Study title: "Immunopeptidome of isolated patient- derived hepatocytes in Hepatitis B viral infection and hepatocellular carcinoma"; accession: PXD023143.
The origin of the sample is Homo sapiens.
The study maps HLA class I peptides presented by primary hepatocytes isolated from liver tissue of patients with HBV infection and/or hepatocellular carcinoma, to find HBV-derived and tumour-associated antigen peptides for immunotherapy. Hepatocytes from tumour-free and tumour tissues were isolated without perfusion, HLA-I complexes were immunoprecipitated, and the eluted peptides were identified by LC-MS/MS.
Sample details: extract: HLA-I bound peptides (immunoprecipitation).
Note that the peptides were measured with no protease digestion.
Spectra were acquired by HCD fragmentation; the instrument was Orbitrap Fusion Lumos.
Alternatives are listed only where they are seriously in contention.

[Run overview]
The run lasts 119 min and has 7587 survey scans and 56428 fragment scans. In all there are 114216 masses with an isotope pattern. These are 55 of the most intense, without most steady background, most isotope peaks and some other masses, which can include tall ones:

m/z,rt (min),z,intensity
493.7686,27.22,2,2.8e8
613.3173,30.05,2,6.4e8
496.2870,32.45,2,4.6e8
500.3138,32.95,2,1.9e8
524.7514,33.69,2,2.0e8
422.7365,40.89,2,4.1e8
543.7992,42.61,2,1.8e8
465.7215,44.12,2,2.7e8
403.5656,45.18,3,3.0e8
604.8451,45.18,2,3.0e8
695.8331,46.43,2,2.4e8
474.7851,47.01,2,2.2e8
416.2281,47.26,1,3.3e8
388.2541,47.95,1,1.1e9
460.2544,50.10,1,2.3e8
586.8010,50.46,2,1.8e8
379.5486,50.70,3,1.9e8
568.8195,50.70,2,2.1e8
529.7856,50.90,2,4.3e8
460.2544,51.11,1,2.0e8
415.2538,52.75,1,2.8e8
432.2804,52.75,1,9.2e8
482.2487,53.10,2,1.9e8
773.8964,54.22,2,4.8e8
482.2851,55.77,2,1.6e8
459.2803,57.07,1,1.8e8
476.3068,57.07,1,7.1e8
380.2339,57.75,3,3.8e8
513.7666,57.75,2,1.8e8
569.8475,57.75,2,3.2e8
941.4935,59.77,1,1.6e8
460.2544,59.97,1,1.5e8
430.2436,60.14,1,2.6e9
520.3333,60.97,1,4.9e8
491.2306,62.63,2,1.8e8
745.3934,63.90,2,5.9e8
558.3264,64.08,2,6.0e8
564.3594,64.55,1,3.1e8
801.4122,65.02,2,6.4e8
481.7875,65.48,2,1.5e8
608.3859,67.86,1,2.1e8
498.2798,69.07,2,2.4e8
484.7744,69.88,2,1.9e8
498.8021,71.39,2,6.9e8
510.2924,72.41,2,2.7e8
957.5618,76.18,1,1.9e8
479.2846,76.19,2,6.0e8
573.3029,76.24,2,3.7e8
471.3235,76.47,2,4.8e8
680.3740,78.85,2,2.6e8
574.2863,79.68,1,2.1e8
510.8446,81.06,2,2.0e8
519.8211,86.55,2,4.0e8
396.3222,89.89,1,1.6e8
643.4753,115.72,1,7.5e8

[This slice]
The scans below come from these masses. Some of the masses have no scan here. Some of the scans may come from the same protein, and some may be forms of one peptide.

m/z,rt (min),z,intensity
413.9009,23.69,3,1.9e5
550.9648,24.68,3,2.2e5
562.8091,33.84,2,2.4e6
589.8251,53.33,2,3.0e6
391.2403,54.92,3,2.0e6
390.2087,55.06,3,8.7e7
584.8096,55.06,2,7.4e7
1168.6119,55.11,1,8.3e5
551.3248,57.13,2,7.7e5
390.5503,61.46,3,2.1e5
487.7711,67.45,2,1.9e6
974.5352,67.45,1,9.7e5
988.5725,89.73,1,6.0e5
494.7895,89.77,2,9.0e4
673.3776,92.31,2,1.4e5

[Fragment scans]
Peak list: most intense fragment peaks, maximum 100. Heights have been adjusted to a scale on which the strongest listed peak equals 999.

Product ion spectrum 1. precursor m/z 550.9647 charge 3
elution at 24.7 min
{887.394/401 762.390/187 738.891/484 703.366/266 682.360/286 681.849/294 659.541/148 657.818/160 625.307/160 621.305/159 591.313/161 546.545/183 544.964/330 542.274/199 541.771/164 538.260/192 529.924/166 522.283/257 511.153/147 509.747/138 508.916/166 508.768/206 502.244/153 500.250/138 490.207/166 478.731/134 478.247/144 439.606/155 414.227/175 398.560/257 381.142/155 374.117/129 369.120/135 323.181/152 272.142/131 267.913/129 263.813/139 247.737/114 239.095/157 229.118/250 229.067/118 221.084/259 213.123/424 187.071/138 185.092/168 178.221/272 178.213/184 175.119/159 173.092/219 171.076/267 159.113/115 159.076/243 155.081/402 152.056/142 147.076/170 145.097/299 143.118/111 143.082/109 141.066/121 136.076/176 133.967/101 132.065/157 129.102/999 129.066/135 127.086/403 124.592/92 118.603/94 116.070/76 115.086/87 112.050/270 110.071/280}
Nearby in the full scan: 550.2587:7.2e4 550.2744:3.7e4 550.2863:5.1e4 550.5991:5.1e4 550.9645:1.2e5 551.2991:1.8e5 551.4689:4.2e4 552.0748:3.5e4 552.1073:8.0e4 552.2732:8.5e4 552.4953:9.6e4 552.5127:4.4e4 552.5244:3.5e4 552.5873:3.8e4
Fragment ions: -
Candidate peptides: no peptide assigned

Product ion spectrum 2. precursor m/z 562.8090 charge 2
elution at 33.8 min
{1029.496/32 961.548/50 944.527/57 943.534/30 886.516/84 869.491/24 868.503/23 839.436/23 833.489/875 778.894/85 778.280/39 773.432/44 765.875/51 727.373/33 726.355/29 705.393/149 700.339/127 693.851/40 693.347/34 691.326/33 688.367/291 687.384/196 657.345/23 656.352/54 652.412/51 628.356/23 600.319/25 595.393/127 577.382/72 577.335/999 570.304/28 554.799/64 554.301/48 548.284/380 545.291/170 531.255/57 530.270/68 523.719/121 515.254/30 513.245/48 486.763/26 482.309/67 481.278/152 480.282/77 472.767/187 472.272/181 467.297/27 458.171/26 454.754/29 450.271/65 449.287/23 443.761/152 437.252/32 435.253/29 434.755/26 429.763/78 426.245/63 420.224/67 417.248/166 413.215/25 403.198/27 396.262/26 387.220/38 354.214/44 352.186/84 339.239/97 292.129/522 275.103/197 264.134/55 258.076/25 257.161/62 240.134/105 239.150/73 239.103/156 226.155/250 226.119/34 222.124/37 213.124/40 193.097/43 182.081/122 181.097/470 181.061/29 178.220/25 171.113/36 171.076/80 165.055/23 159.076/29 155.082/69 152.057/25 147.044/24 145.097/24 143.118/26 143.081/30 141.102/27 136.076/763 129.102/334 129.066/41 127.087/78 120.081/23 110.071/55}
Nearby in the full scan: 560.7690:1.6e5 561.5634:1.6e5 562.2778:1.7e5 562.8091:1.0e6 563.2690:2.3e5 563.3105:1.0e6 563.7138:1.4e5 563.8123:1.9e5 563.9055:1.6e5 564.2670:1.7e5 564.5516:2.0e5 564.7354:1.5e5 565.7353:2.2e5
Fragment ions: 136.08 (imm. Y); 143.12 (int IG-CO); 171.11 (int IG); 182.08 (y1); 226.12 (int QP); 226.16 (int PK); 239.10 (y2); 257.16 (int QK); 264.13 (a2); 275.10 (b2-NH3); 292.13 (b2); 339.24 (int PKI); 352.19 (y3); 354.21 (int KQP); 387.22 (b6++); 396.26 (int PKIG); 403.20 (b3-NH3); 417.25 (y7++); 420.22 (b3); 434.76 (b7-H2O++); 435.25 (b7-NH3++); 443.76 (b7++); 467.30 (int QPKI); 472.27 (b8++); 472.77 (y8-NH3++); 480.28 (y4); 481.28 (y8++); 482.31 (int KQPK); 530.27 (b4-H2O); 531.26 (b4-NH3); 548.28 (b4); 554.30 (p-NH3++); 554.80 (p-NH3++ isotope); 577.34 (y5); 688.37 (y6-NH3); 705.39 (y6); 773.43 (b6); 833.49 (y7); 868.50 (b7-H2O); 869.49 (b7-NH3); 886.52 (b7); 943.53 (b8); 944.53 (y8-NH3); 961.55 (y8)
Candidate peptides:
1. YQKQPKIGY: 99%
Protein: Integrator complex subunit 3 (INTS3, Q68E01)

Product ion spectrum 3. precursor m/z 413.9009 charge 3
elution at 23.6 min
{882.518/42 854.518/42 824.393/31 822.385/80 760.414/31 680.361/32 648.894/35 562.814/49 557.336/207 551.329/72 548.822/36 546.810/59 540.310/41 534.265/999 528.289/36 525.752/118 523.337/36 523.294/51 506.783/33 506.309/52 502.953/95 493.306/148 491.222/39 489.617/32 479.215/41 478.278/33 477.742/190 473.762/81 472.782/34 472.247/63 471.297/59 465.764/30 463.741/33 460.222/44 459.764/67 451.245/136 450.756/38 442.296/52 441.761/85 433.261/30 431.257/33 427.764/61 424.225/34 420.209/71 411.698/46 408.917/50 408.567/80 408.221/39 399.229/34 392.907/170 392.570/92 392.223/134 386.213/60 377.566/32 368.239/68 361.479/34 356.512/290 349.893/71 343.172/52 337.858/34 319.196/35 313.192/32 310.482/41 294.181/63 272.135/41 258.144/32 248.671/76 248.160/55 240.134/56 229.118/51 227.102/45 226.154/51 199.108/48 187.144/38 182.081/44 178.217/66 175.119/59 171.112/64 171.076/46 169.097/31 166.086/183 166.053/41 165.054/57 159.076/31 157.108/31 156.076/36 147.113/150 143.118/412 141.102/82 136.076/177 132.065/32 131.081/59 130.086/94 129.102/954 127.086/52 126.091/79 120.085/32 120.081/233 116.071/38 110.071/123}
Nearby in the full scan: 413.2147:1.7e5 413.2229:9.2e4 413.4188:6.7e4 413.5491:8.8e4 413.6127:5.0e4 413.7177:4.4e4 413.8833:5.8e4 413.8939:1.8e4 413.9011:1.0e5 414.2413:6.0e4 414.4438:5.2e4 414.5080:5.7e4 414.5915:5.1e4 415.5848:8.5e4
Fragment ions: 120.08 (imm. F); 166.09 (y1); 294.18 (y2); 368.24 (b3-CH4SO); 392.57 (p-CH4SO+++); 408.22 (p-NH3+++); 424.23 (b7++); 473.76 (b8++); 680.36 (y6); 760.41 (b6); 882.52 (b8-CH4SO)
Candidate peptides:
1. RM(ox)KKEASVKF: 85%
Protein: Chromodomain-helicase-DNA-binding protein 4 (CHD4, Q14839)

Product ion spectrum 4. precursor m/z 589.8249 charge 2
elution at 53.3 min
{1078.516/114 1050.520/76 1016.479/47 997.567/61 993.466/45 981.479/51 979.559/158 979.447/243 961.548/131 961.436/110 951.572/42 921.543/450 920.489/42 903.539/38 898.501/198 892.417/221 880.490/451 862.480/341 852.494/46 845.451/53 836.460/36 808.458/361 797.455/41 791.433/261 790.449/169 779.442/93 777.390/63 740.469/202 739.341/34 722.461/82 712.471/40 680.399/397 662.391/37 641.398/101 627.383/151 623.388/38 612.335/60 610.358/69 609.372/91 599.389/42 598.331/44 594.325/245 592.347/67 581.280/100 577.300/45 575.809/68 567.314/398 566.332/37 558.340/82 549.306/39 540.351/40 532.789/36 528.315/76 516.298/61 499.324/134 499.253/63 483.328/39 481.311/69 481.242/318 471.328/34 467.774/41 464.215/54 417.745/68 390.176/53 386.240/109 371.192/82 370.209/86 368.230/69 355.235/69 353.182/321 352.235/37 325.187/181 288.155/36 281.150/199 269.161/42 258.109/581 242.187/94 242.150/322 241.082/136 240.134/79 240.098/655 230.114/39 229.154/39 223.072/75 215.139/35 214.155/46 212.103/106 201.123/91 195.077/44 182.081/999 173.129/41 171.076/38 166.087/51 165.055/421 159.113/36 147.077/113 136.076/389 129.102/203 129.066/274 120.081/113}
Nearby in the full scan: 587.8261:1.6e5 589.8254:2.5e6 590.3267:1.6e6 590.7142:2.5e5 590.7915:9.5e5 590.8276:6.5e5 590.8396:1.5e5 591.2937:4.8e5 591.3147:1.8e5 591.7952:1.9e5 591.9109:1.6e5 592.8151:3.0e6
Fragment ions: 136.08 (imm. Y); 173.13 (int TV-CO); 182.08 (y1); 201.12 (int TV); 214.16 (int QI-CO); 230.11 (a2); 240.10 (b2-H2O); 241.08 (b2-NH3); 242.15 (int QI); 242.19 (int LK); 258.11 (b2); 281.15 (y2); 353.18 (b3-H2O); 355.24 (int IQL); 370.21 (int QIQ); 371.19 (b3); 386.24 (int KGTV); 481.24 (b4-H2O); 483.33 (int IQLK); 499.25 (b4); 516.30 (y9-H2O++); 549.31 (y5-H2O); 567.31 (y5); 594.33 (b5-H2O); 612.34 (b5); 662.39 (y6-H2O); 680.40 (y6); 779.44 (b7-H2O); 790.45 (y7-H2O); 791.43 (y7-NH3); 797.46 (b7); 808.46 (y7); 880.49 (b8-H2O); 898.50 (b8); 903.54 (y8-H2O); 921.54 (y8); 979.56 (b9-H2O); 997.57 (b9)
Candidate peptides:
1. EQIQLKGTVY: 99%
Protein: Complement C5 (C5, P01031)

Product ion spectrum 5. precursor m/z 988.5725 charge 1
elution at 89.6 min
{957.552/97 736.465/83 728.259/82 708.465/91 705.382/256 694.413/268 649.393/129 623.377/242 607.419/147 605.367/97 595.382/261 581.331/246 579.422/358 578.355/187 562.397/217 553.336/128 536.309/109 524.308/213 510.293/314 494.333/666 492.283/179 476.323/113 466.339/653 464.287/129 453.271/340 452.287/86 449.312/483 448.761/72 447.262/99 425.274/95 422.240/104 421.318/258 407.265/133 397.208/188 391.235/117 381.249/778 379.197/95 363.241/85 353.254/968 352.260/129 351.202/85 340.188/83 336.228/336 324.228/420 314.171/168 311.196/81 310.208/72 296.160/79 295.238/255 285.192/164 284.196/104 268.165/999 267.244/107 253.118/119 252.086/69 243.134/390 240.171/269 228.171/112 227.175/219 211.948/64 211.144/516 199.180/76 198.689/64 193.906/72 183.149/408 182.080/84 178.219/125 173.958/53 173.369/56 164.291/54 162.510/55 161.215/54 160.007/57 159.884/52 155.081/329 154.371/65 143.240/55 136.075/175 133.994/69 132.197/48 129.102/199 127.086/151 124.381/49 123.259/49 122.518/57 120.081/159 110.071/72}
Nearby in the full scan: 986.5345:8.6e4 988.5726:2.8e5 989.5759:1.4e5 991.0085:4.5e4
Fragment ions: 136.08 (imm. Y); 182.08 (y1); 199.18 (a2); 227.18 (b2); 253.12 (y2); 284.20 (b3); 353.25 (a4); 363.24 (b4-H2O); 381.25 (b4); 466.34 (a5); 476.32 (b5-H2O); 494.33 (b5); 579.42 (a6); 607.42 (b6); 705.38 (y6); 708.47 (a7); 736.47 (b7)
Candidate peptides:
1. LLGPLLEAY: 90%
2. LLPGIELFS: 10%
More than one peptide fits the precursor and some of the fragments.
Protein: Glycerol-3-phosphate acyltransferase 1, mitochondrial (GPAM, Q9HCL2)

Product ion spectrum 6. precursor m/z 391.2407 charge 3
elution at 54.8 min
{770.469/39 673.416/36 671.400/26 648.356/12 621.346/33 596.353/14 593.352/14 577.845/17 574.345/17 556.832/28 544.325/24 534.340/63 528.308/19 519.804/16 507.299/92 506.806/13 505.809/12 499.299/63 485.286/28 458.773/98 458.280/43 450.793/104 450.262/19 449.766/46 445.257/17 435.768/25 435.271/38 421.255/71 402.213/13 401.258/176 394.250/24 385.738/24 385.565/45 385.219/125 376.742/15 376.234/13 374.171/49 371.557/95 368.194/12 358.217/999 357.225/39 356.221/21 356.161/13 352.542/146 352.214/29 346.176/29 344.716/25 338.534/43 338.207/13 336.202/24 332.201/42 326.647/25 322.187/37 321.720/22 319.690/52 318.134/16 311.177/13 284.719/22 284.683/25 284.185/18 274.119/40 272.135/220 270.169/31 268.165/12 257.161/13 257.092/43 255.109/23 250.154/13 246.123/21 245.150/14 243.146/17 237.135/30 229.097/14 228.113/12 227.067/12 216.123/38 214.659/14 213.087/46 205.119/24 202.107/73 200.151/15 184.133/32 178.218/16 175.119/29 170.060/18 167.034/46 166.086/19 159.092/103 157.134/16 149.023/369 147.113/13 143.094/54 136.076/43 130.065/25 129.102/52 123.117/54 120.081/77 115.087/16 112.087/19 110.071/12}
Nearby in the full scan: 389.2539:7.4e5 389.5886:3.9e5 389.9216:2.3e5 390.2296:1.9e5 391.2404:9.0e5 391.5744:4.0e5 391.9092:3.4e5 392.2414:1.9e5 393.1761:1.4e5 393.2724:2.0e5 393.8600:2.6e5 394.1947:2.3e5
Fragment ions: 112.09 (imm. R-NH3); 120.08 (imm. F); 255.11 (b2-NH3); 257.16 (y2-NH3); 272.14 (b2); 311.18 (b5-NH3++); 319.69 (b5++); 357.23 (a3); 368.19 (b3-NH3); 376.23 (b6++); 385.22 (b3); 385.57 (p-NH3+++); 385.74 (y6-NH3++); 394.25 (y6++); 421.26 (y3); 449.77 (b7++); 450.79 (y7++); 499.30 (y8-H2O++); 534.34 (y4); 621.35 (b5-NH3); 673.42 (y5-NH3); 770.47 (y6-NH3)
Candidate peptides:
1. RDLPRIFRV: 99%
Protein: Serine/threonine-protein kinase MRCK gamma (CDC42BPG, Q6DT37)

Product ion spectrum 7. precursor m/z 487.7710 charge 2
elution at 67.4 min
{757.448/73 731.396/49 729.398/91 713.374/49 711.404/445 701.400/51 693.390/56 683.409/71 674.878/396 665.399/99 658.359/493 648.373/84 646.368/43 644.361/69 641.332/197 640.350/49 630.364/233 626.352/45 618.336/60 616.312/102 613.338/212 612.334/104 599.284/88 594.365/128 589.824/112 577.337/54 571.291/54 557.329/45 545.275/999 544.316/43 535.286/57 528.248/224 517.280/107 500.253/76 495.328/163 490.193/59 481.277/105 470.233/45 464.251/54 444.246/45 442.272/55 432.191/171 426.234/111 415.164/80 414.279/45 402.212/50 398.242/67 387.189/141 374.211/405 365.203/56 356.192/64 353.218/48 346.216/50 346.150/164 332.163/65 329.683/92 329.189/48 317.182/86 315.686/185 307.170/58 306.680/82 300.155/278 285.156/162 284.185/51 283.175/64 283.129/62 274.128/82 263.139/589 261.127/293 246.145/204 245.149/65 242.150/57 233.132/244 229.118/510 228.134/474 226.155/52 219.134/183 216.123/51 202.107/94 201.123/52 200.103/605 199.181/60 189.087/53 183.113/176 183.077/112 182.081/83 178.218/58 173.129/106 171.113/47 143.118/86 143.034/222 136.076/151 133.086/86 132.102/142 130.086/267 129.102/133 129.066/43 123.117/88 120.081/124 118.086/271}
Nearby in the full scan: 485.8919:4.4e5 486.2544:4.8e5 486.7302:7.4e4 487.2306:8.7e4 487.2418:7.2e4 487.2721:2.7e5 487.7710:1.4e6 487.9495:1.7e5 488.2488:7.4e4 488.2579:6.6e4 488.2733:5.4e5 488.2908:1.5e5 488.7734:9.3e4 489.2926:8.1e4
Fragment ions: 118.09 (y1); 228.13 (y2-H2O); 229.12 (y2-NH3); 233.13 (a2); 242.15 (int GIA); 246.15 (y2); 261.13 (b2); 285.16 (int ING); 300.16 (y3-NH3); 317.18 (y3); 346.22 (a3); 356.19 (int NGIA); 374.21 (b3); 398.24 (int LING); 481.28 (b5-CH4SO); 517.28 (a5); 528.25 (b5-NH3); 545.28 (b5); 594.37 (b6-CH4SO); 630.36 (a6); 640.35 (b6-H2O); 641.33 (b6-NH3); 658.36 (b6); 665.40 (b7-CH4SO); 701.40 (a7); 729.40 (b7)
Candidate peptides:
1. M(ox)LINGIAQV: 99%
Protein: Complement C5 (C5, P01031)

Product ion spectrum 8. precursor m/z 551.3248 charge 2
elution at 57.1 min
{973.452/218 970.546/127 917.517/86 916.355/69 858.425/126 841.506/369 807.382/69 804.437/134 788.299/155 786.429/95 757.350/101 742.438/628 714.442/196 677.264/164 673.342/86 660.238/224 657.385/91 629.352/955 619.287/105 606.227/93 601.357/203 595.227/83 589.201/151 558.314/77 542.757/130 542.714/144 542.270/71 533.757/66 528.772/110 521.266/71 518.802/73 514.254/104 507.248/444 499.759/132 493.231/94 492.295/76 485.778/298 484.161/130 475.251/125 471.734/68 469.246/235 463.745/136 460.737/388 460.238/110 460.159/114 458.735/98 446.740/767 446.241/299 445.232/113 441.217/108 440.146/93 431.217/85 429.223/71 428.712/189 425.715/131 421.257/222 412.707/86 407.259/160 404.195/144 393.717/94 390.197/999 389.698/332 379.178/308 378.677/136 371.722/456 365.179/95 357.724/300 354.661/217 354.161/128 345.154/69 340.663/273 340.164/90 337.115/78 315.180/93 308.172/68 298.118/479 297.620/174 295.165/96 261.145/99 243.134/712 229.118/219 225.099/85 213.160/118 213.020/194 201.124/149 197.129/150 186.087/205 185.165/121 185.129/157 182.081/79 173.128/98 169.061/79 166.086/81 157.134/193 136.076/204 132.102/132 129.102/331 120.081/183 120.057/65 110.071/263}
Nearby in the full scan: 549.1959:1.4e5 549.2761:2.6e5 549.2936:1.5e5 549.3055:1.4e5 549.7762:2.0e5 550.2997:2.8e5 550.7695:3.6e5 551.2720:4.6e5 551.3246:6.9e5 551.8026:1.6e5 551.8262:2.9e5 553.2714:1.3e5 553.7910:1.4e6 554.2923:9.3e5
Fragment ions: 110.07 (imm. H); 132.10 (y1); 157.13 (a2); 185.13 (b2); 243.13 (y2-H2O); 261.15 (y2); 308.17 (int LHG); 315.18 (b6++); 371.72 (b7++); 393.72 (y7-H2O++); 421.26 (b8++); 445.23 (int LHGH); 485.78 (b9++); 492.30 (b5); 601.36 (a6); 629.35 (b6); 714.44 (a7); 742.44 (b7); 786.43 (y7-H2O); 804.44 (y7); 841.51 (b8); 917.52 (y8); 970.55 (b9)
Candidate peptides:
1. ALLHGHIVEL: 99%
Protein: Glycerol-3-phosphate acyltransferase 1, mitochondrial (GPAM, Q9HCL2)

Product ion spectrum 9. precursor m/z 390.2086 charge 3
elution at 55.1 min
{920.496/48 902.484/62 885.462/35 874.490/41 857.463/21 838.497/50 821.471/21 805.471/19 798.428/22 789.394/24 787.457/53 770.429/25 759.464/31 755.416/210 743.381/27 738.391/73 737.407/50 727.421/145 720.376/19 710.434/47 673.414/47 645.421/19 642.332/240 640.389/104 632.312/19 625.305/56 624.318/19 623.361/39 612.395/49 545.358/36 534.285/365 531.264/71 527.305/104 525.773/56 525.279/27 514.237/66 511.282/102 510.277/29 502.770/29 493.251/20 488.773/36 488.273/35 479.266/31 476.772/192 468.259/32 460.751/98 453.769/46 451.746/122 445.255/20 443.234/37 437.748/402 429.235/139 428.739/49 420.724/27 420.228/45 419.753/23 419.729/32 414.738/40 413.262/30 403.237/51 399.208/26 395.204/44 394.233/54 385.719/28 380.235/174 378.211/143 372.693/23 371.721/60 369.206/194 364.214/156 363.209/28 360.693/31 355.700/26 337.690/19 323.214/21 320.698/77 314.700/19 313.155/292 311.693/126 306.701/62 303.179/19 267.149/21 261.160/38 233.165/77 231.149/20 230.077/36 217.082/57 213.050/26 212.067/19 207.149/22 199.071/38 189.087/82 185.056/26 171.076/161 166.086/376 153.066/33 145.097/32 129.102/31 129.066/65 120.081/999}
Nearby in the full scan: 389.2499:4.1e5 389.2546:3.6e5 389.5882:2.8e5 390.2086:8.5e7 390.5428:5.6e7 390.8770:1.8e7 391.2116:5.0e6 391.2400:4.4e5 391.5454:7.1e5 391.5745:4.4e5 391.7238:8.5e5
Fragment ions: 120.08 (imm. F); 166.09 (y1); 189.09 (a2); 199.07 (b2-H2O); 217.08 (b2); 313.16 (y2); 399.21 (int NQR); 413.26 (int QRK); 419.73 (b7-H2O++); 419.75 (y6++); 428.74 (b7++); 468.26 (y7-NH3++); 476.77 (y7++); 514.24 (int DNQR); 525.28 (y8-H2O++); 525.77 (y8-NH3++); 527.31 (int NQRK); 534.29 (y8++); 545.36 (int RKLF); 710.43 (y5); 743.38 (b6); 821.47 (y6-NH3); 838.50 (y6)
Candidate peptides:
1. TDNQRKLFF: 99%
Protein: Tensin-1 (TNS1, Q9HBL0) (or a close relative)

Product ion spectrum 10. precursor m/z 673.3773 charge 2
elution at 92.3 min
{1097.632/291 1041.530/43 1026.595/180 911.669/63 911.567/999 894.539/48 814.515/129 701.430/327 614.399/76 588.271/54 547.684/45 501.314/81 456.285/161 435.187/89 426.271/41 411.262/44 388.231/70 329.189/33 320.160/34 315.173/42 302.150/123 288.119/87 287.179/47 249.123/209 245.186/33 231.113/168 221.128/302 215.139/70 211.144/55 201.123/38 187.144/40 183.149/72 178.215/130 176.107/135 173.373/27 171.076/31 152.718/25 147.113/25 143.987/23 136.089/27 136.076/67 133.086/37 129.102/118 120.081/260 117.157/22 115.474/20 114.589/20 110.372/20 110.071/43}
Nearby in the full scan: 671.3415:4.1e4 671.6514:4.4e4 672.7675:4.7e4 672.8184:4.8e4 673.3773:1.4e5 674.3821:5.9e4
Fragment ions: 120.08 (imm. F); 183.15 (int PL-CO); 201.12 (int LS); 211.14 (int PL); 221.13 (a2); 231.11 (b2-H2O); 249.12 (b2); 288.12 (int TAD); 302.15 (b3-H2O); 320.16 (b3); 388.23 (y3); 411.26 (int PLSL); 435.19 (b4); 456.29 (y8++); 501.31 (y4); 614.40 (y5); 701.43 (y6); 814.52 (y7); 894.54 (y8-NH3); 911.57 (y8); 1026.60 (y9); 1097.63 (y10)
Candidate peptides:
1. FTADPLSLLRNV: 99%
Protein: Arf-GAP with Rho-GAP domain, ANK repeat and PH domain-containing protein 1 (ARAP1, Q96P48)

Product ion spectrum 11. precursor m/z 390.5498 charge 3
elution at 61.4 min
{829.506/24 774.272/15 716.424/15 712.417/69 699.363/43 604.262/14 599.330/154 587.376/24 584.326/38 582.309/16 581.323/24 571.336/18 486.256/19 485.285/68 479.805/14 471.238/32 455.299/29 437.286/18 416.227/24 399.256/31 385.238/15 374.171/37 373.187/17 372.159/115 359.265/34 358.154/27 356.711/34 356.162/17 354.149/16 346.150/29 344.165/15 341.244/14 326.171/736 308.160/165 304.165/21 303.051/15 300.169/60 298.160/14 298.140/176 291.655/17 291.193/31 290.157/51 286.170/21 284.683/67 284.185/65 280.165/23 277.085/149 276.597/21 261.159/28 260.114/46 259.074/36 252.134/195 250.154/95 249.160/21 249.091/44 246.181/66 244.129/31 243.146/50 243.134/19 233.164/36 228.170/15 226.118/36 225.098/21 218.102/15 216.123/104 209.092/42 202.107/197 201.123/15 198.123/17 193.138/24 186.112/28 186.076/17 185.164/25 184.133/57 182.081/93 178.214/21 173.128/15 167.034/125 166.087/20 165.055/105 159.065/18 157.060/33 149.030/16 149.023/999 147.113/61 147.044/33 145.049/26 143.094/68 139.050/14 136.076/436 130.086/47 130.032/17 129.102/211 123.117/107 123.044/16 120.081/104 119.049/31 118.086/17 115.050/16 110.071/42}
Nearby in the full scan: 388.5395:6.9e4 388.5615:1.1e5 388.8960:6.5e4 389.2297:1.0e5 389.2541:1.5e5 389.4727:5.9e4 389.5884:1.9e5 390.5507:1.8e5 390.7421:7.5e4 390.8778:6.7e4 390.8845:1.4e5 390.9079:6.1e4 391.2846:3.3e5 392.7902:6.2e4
Fragment ions: 110.07 (imm. H); 136.08 (imm. Y); 182.08 (y1); 291.66 (b5-NH3++); 300.17 (b5++); 356.71 (b6++); 571.34 (a5); 581.32 (b5-H2O); 582.31 (b5-NH3); 599.33 (b5); 712.42 (b6)
Candidate peptides:
1. KIGYHLLYY: 80%
Protein: Integrator complex subunit 3 (INTS3, Q68E01), if the peptide is right

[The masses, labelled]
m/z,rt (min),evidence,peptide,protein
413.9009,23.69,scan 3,RM(ox)KKEASVKF,CHD4
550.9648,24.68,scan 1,unknown,-
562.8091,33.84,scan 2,YQKQPKIGY,INTS3
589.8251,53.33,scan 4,EQIQLKGTVY,C5
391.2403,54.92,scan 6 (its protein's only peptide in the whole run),RDLPRIFRV,CDC42BPG (rests on one peptide)
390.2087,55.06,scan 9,TDNQRKLFF,TNS1 (or a close relative)
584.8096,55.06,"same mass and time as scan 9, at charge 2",TDNQRKLFF,TNS1 (or a close relative)
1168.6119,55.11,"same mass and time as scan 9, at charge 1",TDNQRKLFF,TNS1 (or a close relative)
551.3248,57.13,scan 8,ALLHGHIVEL,GPAM
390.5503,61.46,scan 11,KIGYHLLYY (uncertain),"INTS3, if the peptide is right"
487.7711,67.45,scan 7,M(ox)LINGIAQV,C5
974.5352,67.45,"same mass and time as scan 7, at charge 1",M(ox)LINGIAQV,C5
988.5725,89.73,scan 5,LLGPLLEAY,GPAM
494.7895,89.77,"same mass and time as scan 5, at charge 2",LLGPLLEAY,GPAM
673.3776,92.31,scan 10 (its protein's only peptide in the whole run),FTADPLSLLRNV,ARAP1 (rests on one peptide)

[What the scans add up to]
- Scans 4 and 7: 2 peptides of Complement C5 (C5, P01031). These scans cover residues 291-299 and 837-846 of its 1676 residues.
- Scans 5 and 8: 2 peptides of Glycerol-3-phosphate acyltransferase 1, mitochondrial (GPAM, Q9HCL2). These scans cover residues 294-303 and 724-732 of its 828 residues.